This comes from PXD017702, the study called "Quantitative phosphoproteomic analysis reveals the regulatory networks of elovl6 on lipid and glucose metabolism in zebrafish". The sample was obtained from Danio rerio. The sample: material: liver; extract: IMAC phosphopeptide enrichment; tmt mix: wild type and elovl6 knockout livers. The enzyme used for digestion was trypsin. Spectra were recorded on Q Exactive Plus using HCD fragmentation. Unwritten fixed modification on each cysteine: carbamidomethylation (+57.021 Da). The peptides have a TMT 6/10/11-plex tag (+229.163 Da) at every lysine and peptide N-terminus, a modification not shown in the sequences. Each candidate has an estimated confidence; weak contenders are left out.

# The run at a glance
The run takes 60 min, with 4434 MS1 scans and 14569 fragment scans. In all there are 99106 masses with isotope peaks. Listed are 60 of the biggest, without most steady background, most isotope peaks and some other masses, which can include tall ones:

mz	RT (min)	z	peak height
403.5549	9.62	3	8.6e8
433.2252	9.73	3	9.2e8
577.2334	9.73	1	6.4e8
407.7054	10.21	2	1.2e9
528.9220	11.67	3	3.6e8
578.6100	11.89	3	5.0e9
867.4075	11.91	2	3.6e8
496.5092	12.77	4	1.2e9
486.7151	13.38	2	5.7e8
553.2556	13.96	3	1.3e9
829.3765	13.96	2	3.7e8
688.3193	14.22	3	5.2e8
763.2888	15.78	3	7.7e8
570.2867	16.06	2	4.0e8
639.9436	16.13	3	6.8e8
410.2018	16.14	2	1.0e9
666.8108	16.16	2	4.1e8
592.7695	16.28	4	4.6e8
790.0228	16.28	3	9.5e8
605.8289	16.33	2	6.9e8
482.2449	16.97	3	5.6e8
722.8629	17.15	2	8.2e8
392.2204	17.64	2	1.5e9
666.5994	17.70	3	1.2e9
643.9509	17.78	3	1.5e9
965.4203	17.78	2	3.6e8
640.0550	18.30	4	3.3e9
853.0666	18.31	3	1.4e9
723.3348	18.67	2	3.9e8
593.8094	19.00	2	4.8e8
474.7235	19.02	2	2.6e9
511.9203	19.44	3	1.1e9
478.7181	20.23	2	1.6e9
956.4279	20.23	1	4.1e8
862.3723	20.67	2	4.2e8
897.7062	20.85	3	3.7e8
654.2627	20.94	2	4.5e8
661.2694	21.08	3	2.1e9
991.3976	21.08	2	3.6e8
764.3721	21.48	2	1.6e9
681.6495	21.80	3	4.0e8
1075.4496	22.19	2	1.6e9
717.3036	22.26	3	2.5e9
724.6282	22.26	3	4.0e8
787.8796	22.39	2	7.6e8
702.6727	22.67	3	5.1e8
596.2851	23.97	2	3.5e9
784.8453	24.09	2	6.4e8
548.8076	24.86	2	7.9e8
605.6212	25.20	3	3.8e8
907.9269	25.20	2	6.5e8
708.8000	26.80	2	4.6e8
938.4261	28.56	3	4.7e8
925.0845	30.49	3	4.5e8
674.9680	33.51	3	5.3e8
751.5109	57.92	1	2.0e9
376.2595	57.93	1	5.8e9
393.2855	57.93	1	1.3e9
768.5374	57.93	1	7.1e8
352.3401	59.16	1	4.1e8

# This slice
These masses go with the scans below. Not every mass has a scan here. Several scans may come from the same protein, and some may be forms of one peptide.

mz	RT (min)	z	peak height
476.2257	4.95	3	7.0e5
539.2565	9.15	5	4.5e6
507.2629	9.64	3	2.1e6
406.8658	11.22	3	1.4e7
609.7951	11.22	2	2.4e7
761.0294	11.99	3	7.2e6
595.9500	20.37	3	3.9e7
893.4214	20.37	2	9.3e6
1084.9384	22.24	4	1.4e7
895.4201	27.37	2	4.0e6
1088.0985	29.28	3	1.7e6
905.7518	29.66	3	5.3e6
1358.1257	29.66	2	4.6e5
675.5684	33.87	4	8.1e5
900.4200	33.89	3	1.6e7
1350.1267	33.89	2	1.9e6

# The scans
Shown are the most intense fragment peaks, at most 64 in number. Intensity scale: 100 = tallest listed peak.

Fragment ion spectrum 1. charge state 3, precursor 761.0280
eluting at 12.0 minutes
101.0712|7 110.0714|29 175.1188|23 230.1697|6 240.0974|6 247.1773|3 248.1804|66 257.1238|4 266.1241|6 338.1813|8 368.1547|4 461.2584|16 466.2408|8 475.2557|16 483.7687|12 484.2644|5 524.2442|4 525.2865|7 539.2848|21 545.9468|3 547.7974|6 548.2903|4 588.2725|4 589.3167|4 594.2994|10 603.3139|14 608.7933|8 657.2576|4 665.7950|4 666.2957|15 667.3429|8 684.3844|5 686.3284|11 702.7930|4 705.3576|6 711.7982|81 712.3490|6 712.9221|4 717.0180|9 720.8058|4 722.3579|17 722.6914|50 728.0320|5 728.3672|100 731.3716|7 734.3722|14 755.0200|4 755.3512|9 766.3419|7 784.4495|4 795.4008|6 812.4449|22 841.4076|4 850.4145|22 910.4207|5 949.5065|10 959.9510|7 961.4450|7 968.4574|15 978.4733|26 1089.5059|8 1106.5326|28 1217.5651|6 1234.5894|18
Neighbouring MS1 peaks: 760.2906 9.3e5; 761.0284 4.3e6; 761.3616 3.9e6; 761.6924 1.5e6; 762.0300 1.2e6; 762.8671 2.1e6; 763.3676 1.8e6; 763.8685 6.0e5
Possible identities:
  S[+79.9663]GQSLQHQQQQQQQYR (prob. 60%)
  SGQS[+79.9663]LQHQQQQQQQYR (prob. 35%)
From: Eukaryotic translation initiation factor 4 gamma 1-like isoform X1 (eif4g1b, A0AC58HE06)
Peak identities for the first candidate:
728.3672	precursor-98^3
110.0714	Imm-H
1106.5326	y8
978.4733	y7
175.1188	y1
812.4449	b6-98
850.4145	y6
539.2848	b8-98^2
1234.5894	y9
722.3579	y5
475.2557	b7-98^2
603.3139	b9-98^2
686.3284	y10^2
949.5065	b7-98
594.2994	y4
755.3512	precursor-17^3
338.1813	y2
667.3429	b10-98^2
1089.5059	y8-17
466.2408	y3
101.0712	Imm-Q
961.4450	y7-17
731.3716	b11-98^2
266.1241	int QH
230.1697	cleaved tag
795.4008	b12-98^2
1217.5651	y9-17
684.3844	b5-98
910.4207	b6
588.2725	b8^2
524.2442	b7^2
257.1238	int QQ
755.0200	precursor-18^3
841.4076	y13-18^2

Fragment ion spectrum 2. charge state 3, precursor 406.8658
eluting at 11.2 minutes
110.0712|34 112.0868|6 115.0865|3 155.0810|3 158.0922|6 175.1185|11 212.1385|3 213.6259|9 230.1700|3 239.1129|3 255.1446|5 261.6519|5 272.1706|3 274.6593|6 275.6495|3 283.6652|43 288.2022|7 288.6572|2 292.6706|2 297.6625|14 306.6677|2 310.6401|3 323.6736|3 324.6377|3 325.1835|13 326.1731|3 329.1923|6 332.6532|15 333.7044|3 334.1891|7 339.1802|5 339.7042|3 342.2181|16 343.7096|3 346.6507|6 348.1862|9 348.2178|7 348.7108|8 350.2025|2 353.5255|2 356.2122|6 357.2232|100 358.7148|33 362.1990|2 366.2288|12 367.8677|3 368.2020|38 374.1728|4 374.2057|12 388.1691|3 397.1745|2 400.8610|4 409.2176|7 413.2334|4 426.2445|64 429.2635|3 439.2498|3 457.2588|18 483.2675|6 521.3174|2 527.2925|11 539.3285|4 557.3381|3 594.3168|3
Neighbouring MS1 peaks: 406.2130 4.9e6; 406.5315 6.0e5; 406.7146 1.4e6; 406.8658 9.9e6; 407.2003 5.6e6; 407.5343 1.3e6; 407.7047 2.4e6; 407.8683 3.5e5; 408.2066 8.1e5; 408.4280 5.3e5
Possible identities:
  GS[+79.9663]THTPGPR (prob. 70%)
  GST[+79.9663]HTPGPR (prob. 30%)
From: Eukaryotic translation initiation factor 4 gamma 1-like isoform X1 (eif4g1b, A0AC58HE06)
Peak identities for the first candidate:
426.2445	y4
110.0712	Imm-H
457.2588	b3-98
297.6625	b4-98^2
374.2057	precursor-98^3
527.2925	y5
175.1185	y1
348.1862	b5-98^2
213.6259	y4^2
409.2176	y4-17
329.1923	y3
356.2122	b2-98
112.0868	Imm-R-17
346.6507	b4^2
158.0922	y1-17
255.1446	y2-17
400.8610	precursor-18^3
272.1706	y2
388.1691	b5-18^2
230.1700	cleaved tag
323.6736	y6-18^2
594.3168	b4-98
397.1745	b5^2

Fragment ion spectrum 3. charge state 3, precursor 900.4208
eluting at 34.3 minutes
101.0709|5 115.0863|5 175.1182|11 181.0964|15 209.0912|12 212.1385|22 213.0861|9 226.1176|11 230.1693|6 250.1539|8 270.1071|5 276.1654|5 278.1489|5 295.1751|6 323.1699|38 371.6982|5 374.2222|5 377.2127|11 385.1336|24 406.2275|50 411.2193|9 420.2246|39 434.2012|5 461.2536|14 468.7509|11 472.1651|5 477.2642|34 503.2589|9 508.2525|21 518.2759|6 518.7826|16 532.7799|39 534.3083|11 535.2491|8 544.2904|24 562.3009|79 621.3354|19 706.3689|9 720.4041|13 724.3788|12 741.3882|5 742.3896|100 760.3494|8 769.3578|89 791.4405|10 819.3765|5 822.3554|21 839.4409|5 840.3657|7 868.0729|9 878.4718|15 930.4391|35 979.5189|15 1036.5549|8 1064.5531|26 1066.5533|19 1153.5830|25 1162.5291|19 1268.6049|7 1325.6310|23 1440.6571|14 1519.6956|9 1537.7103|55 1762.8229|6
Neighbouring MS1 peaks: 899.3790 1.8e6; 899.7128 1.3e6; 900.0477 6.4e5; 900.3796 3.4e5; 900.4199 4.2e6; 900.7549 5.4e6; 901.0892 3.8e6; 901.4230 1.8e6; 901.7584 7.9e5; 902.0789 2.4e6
Possible identities:
  SGSTPT[+79.9663]PPQPN[+0.9840]GDSSTSAVIMTTR (prob. 90%)
From: Eukaryotic translation initiation factor 4 gamma 1-like isoform X1 (eif4g1b, A0AC58HE06)
Peak identities:
742.3896	b6-98
769.3578	y15^2
562.3009	b4
1537.7103	y15
420.2246	int PPQP
323.1699	int PPQ
930.4391	y18^2
1064.5531	b9-98
1153.5830	y11
385.1336	int PN[+0.9840]GD
544.2904	b4-18
1325.6310	y13
508.2525	y4
822.3554	b6-18
621.3354	y5
1066.5533	y10
1162.5291	b9
979.5189	y9
878.4718	y8
461.2536	b3
1440.6571	y14
720.4041	y6
534.3083	a4
377.2127	y3
175.1182	y1
226.1176	int PQ
791.4405	y7
213.0861	int PN[+0.9840]
1519.6956	y15-18
535.2491	int PPQPN[+0.9840]
760.3494	y15-18^2
840.3657	b6
1268.6049	y12
230.1693	cleaved tag
1762.8229	y17
101.0709	Imm-Q
374.2222	b2
472.1651	int PN[+0.9840]GDS
276.1654	y2
270.1071	int PN[+0.9840]G
839.4409	b7-98

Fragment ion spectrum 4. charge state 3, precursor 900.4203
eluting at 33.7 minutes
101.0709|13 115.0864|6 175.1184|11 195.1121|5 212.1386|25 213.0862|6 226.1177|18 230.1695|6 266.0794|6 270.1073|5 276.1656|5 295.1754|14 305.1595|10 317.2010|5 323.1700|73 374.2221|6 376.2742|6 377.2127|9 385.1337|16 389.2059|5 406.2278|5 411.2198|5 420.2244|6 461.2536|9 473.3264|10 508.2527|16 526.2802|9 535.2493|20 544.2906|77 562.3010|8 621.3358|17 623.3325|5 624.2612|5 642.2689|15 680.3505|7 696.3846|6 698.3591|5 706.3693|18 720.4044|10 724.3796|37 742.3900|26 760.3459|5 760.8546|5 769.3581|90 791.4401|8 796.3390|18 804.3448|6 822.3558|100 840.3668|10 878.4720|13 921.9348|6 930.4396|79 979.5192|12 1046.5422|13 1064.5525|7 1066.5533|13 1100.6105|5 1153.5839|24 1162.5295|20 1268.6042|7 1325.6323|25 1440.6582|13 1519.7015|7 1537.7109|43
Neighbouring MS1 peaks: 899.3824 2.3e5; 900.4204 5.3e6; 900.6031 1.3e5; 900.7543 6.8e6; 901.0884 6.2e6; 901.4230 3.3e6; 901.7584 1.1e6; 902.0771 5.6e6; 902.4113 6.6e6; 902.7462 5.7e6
The same precursor as scan 3. A modification may sit on another residue here, which would move the fragments between the two sites. Shared peaks include that scan's y10, y11, y12, y13, y14, y15, y15^2 and y18^2.
Possible identities:
  SGST[+79.9663]PTPPQPN[+0.9840]GDSSTSAVIMTTR (prob. 90%)
From: Eukaryotic translation initiation factor 4 gamma 1-like isoform X1 (eif4g1b, A0AC58HE06)
Peak identities:
822.3558	b6-18
769.3581	y15^2
930.4396	y18^2
544.2906	b4-98
323.1700	int PPQ
1537.7109	y15
742.3900	b6-98
1325.6323	y13
1153.5839	y11
535.2493	int PPQPN[+0.9840]
1162.5295	b9
226.1177	int PQ
621.3358	y5
385.1337	int PN[+0.9840]GD
508.2527	y4
642.2689	b4
878.4720	y8
1440.6582	y14
101.0709	Imm-Q
1066.5533	y10
979.5192	y9
175.1184	y1
720.4044	y6
840.3668	b6
377.2127	y3
461.2536	b3
791.4401	y7
1064.5525	b9-98
1519.7015	y15-18
1268.6042	y12
374.2221	b2
213.0862	int PN[+0.9840]
420.2244	int PPQP
230.1695	cleaved tag
921.9348	y18-17^2
195.1121	int PP
624.2612	b4-18
760.8546	y15-18^2 M+1
317.2010	b1
760.3459	y15-18^2
270.1073	int PN[+0.9840]G
276.1656	y2

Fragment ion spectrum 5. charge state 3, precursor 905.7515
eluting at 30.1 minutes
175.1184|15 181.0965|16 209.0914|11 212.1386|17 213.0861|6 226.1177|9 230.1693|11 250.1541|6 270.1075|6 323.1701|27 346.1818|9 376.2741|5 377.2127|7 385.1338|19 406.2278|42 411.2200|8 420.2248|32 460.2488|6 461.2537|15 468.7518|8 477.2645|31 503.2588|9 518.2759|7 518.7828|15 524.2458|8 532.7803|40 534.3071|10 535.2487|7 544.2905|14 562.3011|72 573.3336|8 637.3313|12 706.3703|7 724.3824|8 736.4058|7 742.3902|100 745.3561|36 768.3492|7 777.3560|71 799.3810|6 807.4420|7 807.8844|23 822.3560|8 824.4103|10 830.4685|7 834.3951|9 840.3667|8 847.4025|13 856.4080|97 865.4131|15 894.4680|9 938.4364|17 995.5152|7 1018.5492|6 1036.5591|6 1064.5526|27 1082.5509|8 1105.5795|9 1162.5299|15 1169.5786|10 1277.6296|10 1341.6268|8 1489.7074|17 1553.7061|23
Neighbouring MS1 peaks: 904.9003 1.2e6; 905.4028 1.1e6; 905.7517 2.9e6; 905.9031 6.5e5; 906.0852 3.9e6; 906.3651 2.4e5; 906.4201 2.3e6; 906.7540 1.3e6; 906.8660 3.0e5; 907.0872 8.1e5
Relative to scan 3, this peptide measures about 15.99 Da heavier. Recurring here: that scan's b3, b4, b6, b9, y1 and y3. Shifted by that mass: that scan's y4 to 524.2458, y5 to 637.3313, y6 to 736.4058, y7 to 807.4420, y8 to 894.4680.
Possible identities:
  SGSTPT[+79.9663]PPQPN[+0.9840]GDSSTSAVIM[+15.9949]TTR (prob. 90%)
From: Eukaryotic translation initiation factor 4 gamma 1-like isoform X1 (eif4g1b, A0AC58HE06)
Peak identities:
742.3902	b6-98
562.3011	b4
777.3560	y15^2
745.3561	y15-64^2
420.2248	int PPQP
323.1701	int PPQ
1064.5526	b9-98
1553.7061	y15
385.1338	int PN[+0.9840]GD
1489.7074	y15-64
938.4364	y18^2
1162.5299	b9
175.1184	y1
461.2537	b3
544.2905	b4-18
637.3313	y5
230.1693	cleaved tag
1169.5786	y11
534.3071	a4
1277.6296	y13-64
1105.5795	y11-64
894.4680	y8
226.1177	int PQ
1082.5509	y10
573.3336	y5-64
524.2458	y4
1341.6268	y13
822.3560	b6-18
840.3667	b6
377.2127	y3
768.3492	y15-18^2
736.4058	y6
807.4420	y7
830.4685	y8-64
995.5152	y9
535.2487	int PPQPN[+0.9840]
1018.5492	y10-64
213.0861	int PN[+0.9840]
460.2488	y4-64
270.1075	int PN[+0.9840]G

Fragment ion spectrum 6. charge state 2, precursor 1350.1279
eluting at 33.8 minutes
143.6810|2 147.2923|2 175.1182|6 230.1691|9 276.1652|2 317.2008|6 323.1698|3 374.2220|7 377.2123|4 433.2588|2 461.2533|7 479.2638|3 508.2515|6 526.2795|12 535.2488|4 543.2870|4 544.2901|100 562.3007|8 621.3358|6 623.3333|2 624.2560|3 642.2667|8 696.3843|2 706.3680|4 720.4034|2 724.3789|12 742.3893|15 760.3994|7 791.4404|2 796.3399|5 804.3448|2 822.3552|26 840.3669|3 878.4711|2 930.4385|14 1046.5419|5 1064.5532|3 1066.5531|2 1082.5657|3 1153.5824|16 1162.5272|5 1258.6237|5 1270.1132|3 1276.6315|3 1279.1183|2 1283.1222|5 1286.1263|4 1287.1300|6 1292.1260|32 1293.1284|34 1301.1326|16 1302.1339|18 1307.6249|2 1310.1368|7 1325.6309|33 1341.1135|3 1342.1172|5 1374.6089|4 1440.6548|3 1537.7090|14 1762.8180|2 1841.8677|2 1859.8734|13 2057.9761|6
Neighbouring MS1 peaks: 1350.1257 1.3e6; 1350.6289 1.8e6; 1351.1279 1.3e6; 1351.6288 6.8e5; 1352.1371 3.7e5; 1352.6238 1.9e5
Same neutral mass as scan 3, at another charge and at about the same time. A modification may sit on another residue here, which would move the fragments between the two sites. The peaks in common include scan 3's y8, y10, y11, y13, y14, y15, y17 and y18^2.
Possible identities:
  SGST[+79.9663]PTPPQPN[+0.9840]GDSSTSAVIMTTR (prob. 90%)
From: Eukaryotic translation initiation factor 4 gamma 1-like isoform X1 (eif4g1b, A0AC58HE06)
Peak identities:
544.2901	b4-98
1325.6309	y13
822.3552	b6-18
1153.5824	y11
1301.1326	precursor-98^2
742.3893	b6-98
930.4385	y18^2
1537.7090	y15
1859.8734	y18
230.1691	cleaved tag
642.2667	b4
461.2533	b3
374.2220	b2
175.1182	y1
508.2515	y4
2057.9761	y20
621.3358	y5
317.2008	b1
1162.5272	b9
1374.6089	b11
535.2488	int PPQPN[+0.9840]
377.2123	y3
840.3669	b6
1064.5532	b9-98
1341.1135	precursor-18^2
1440.6548	y14
1276.6315	b11-98
624.2560	b4-18
323.1698	int PPQ
1762.8180	y17
433.2588	a3
878.4711	y8
1307.6249	y13-18
276.1652	y2
720.4034	y6
1841.8677	y18-18
791.4404	y7
1066.5531	y10

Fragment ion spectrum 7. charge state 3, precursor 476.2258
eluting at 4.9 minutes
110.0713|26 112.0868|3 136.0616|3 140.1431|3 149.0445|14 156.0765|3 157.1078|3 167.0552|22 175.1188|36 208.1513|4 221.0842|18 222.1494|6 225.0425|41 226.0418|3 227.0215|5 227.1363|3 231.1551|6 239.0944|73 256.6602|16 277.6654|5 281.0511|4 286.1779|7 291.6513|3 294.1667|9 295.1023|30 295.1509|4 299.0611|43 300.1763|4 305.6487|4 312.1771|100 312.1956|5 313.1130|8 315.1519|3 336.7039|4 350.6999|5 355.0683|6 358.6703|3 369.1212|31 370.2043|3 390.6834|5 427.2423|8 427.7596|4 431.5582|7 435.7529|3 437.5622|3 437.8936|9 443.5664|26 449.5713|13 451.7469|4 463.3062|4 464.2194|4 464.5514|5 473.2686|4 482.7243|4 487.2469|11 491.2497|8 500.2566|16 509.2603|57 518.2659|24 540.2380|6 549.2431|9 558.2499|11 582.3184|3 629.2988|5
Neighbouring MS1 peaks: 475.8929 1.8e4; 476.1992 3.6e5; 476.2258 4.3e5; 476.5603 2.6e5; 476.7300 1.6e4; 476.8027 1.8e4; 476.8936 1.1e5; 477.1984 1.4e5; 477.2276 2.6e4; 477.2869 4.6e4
Possible identities:
  RGS[+79.9663]STTTDHR (prob. 95%)
From: Eukaryotic translation initiation factor 4 gamma 1-like isoform X1 (eif4g1b, A0AC58HE06)
Peak identities:
312.1771	y2
509.2603	b8-98^2
175.1188	y1
110.0713	Imm-H
443.5664	precursor-98^3
256.6602	b3-98^2
558.2499	b8^2
549.2431	b8-18^2
294.1667	y2-18
222.1494	b2^2
629.2988	y5
350.6999	b5-98^2
390.6834	b5-18^2
300.1763	b4-98^2
295.1509	y2-17
451.7469	b7-98^2
305.6487	b3^2
112.0868	Imm-R-17
157.1078	y1-18
315.1519	y5^2

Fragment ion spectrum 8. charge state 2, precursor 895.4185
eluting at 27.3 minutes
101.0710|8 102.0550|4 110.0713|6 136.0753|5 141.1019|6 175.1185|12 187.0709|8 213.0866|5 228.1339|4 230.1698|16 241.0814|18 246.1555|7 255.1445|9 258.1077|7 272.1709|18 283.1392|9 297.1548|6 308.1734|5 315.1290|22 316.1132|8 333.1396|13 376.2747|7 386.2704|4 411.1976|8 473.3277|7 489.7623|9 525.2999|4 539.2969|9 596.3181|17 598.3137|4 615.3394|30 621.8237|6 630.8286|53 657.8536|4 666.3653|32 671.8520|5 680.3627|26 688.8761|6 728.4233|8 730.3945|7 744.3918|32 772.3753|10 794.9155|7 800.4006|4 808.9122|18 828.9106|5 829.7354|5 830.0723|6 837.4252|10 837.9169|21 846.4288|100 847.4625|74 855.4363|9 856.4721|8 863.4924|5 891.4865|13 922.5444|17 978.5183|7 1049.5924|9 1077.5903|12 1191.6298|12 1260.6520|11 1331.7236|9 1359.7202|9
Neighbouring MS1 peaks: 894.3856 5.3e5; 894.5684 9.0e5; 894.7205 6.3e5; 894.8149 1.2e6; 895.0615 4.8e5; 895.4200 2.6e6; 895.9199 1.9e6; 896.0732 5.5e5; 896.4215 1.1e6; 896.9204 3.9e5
Possible identities:
  RNDLYSVNS[+79.9663]VQEG (prob. 99%)
From: Omega-amidase NIT2 (nit2, Q4VBV9)
Peak identities:
846.4288	precursor-98^2
630.8286	b9-98^2
744.3918	b11-98^2
615.3394	b3
680.3627	b10-98^2
315.1290	y3-18
808.9122	b12-98^2
596.3181	b8^2
230.1698	cleaved tag
891.4865	b5
333.1396	y3
1191.6298	b8
1077.5903	b7
1260.6520	b9-98
539.2969	b7^2
489.7623	b6^2
1049.5924	a7
1359.7202	b10-98
187.0709	y2-18
316.1132	y3-17
728.4233	b4
101.0710	Imm-Q
978.5183	b6
258.1077	int QE
136.0753	Imm-Y
863.4924	a5
386.2704	b1
228.1339	int VQ
598.3137	b3-17
102.0550	Imm-E

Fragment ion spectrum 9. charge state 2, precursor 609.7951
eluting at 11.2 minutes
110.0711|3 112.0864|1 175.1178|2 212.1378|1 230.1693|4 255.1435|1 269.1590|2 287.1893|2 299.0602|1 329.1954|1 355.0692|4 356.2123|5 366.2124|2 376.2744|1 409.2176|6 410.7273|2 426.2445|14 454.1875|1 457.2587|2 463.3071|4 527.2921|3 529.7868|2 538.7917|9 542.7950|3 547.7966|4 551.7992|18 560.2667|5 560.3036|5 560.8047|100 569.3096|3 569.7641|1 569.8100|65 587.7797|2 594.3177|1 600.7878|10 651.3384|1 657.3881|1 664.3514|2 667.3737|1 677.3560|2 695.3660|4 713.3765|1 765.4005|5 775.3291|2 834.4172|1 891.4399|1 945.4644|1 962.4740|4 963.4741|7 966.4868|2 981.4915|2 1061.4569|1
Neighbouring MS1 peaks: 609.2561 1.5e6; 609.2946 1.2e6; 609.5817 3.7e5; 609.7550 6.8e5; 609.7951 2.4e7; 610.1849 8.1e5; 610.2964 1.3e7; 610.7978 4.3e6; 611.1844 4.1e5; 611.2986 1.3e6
Possible identities:
  GS[+79.9663]THTPGPR (prob. 99%)
From: Eukaryotic translation initiation factor 4 gamma 1-like isoform X1 (eif4g1b, A0AC58HE06)
Peak identities:
560.8047	precursor-98^2
426.2445	y4
600.7878	precursor-18^2
409.2176	y4-17
356.2123	b2-98
765.4005	y7
695.3660	b5-98
230.1693	cleaved tag
527.2921	y5
110.0711	Imm-H
775.3291	b5-18
175.1178	y1
457.2587	b3-98
664.3514	y6
287.1893	b1
594.3177	b4-98
329.1954	y3
112.0864	Imm-R-17
454.1875	b2
255.1435	y2-17
834.4172	y8-98

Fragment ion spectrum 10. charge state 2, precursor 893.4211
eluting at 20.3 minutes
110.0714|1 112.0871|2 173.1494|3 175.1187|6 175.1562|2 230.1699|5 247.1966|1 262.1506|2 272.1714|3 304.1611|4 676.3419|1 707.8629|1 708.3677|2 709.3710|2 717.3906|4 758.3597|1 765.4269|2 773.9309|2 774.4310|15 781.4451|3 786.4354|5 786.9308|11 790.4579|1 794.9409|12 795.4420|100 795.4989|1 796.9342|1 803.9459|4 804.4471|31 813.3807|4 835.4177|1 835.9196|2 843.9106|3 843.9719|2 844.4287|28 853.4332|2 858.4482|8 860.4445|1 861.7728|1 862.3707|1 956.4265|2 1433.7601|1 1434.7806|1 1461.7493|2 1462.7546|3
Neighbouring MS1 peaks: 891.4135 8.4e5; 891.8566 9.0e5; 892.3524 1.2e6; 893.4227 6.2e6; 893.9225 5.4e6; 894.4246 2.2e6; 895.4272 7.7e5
Possible identities:
  S[+79.9663]FS[+79.9663]REKEER (prob. 90%)
From: Eukaryotic translation initiation factor 4 gamma 1-like isoform X1 (eif4g1b, A0AC58HE06)
Peak identities:
844.4287	precursor-98^2
175.1187	y1
230.1699	cleaved tag
304.1611	y2
112.0871	Imm-R-17
790.4579	y4

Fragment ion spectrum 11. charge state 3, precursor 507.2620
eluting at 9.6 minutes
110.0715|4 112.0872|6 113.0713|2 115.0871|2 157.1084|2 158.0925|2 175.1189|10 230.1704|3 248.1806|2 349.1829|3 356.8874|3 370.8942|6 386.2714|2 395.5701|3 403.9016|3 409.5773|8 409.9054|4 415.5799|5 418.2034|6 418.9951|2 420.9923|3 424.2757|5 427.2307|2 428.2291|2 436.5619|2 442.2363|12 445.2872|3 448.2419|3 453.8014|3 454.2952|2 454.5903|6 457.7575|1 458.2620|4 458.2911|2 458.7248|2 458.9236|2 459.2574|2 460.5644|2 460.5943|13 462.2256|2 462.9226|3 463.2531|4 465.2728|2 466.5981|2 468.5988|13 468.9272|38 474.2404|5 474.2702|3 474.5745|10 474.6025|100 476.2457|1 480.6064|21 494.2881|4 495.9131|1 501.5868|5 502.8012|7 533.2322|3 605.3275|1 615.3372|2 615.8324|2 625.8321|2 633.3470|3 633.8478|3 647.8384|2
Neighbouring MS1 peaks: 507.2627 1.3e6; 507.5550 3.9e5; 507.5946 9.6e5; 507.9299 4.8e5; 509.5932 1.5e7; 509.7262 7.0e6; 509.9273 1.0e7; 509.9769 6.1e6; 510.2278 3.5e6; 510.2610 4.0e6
Possible identities:
  RLPHRN[+0.9840]S[+79.9663]SSR (prob. 55%)
  another sequence or form (prob. 45%)
From: Eukaryotic translation initiation factor 4 gamma 1-like isoform X1 (eif4g1b, A0AC58HE06), if the peptide is right
Peak identities:
474.6025	precursor-98^3
175.1189	y1
502.8012	b6^2
418.2034	y4-98
112.0872	Imm-R-17
501.5868	precursor-17^3
110.0715	Imm-H
494.2881	b6-17^2
349.1829	y3
445.2872	b5^2
533.2322	y5-98
230.1704	cleaved tag
462.2256	y8-98^2
158.0925	y1-17
157.1084	y1-18
386.2714	b1

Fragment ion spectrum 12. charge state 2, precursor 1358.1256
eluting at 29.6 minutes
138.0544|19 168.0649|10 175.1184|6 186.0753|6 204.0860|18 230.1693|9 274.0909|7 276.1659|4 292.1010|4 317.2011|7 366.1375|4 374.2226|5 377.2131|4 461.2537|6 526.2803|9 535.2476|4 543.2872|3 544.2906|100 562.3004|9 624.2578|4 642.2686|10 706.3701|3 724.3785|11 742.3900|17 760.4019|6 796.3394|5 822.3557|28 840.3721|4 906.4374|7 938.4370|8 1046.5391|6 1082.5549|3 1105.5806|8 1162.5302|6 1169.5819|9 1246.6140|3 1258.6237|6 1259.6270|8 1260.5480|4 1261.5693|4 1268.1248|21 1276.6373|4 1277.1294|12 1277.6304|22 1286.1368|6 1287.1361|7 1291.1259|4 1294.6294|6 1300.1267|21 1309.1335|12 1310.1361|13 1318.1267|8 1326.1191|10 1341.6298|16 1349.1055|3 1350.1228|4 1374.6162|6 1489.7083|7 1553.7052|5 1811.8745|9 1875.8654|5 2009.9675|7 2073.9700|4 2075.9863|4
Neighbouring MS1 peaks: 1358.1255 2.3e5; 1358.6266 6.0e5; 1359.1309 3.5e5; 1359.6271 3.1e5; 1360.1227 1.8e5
The same neutral mass as scan 5, in a different charge state and at about the same time. A modification may sit on another residue here, which would move the fragments between the two sites. The peaks in common include scan 5's b9, y1, y3, y10, y11, y13, y15 and y18^2.
Possible identities:
  SGST[+79.9663]PTPPQPN[+0.9840]GDSSTSAVIM[+15.9949]TTR (prob. 90%)
From: Eukaryotic translation initiation factor 4 gamma 1-like isoform X1 (eif4g1b, A0AC58HE06)
Peak identities:
544.2906	b4-98
822.3557	b6-18
1277.6304	y13-64
742.3900	b6-98
1341.6298	y13
1309.1335	precursor-98^2
642.2686	b4
1326.1191	precursor-64^2
1811.8745	y18-64
230.1693	cleaved tag
1169.5819	y11
1105.5806	y11-64
938.4370	y18^2
1489.7083	y15-64
906.4374	y18-64^2
2009.9675	y20-64
317.2011	b1
1162.5302	b9
461.2537	b3
175.1184	y1
1374.6162	b11
1553.7052	y15
1875.8654	y18
374.2226	b2
840.3721	b6
2073.9700	y20
276.1659	y2
535.2476	int PPQPN[+0.9840]
624.2578	b4-18
1276.6373	b11-98
377.2131	y3
1082.5549	y10
1349.1055	precursor-18^2

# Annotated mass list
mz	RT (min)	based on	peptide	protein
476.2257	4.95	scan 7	RGS[+79.9663]STTTDHR	eif4g1b
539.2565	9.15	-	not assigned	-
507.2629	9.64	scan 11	RLPHRN[+0.9840]S[+79.9663]SSR (uncertain)	eif4g1b, if the peptide is right
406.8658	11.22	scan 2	GS[+79.9663]THTPGPR (site uncertain)	eif4g1b
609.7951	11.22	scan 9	GS[+79.9663]THTPGPR	eif4g1b
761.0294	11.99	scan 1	S[+79.9663]GQSLQHQQQQQQQYR (site uncertain)	eif4g1b
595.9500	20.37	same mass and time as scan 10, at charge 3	S[+79.9663]FS[+79.9663]REKEER	eif4g1b
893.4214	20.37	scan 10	S[+79.9663]FS[+79.9663]REKEER	eif4g1b
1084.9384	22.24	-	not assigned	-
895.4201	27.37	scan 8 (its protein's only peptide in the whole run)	RNDLYSVNS[+79.9663]VQEG	nit2 (rests on one peptide)
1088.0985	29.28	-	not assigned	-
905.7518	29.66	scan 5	SGSTPT[+79.9663]PPQPN[+0.9840]GDSSTSAVIM[+15.9949]TTR	eif4g1b
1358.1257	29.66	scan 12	SGST[+79.9663]PTPPQPN[+0.9840]GDSSTSAVIM[+15.9949]TTR	eif4g1b
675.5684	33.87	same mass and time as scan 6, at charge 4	SGST[+79.9663]PTPPQPN[+0.9840]GDSSTSAVIMTTR	eif4g1b
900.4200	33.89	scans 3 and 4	SGSTPT[+79.9663]PPQPN[+0.9840]GDSSTSAVIMTTR	eif4g1b
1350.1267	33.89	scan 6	SGST[+79.9663]PTPPQPN[+0.9840]GDSSTSAVIMTTR	eif4g1b

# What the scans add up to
- Scans 1, 2, 3, 4, 5, 6, 7, 9, 10 and 12: 5 peptides of Eukaryotic translation initiation factor 4 gamma 1-like isoform X1 (eif4g1b, A0AC58HE06). These scans cover residues 240-263, 760-775, 1105-1113, 1264-1272 and 1288-1297 of its 1693 residues. Scan 11 may belong here too.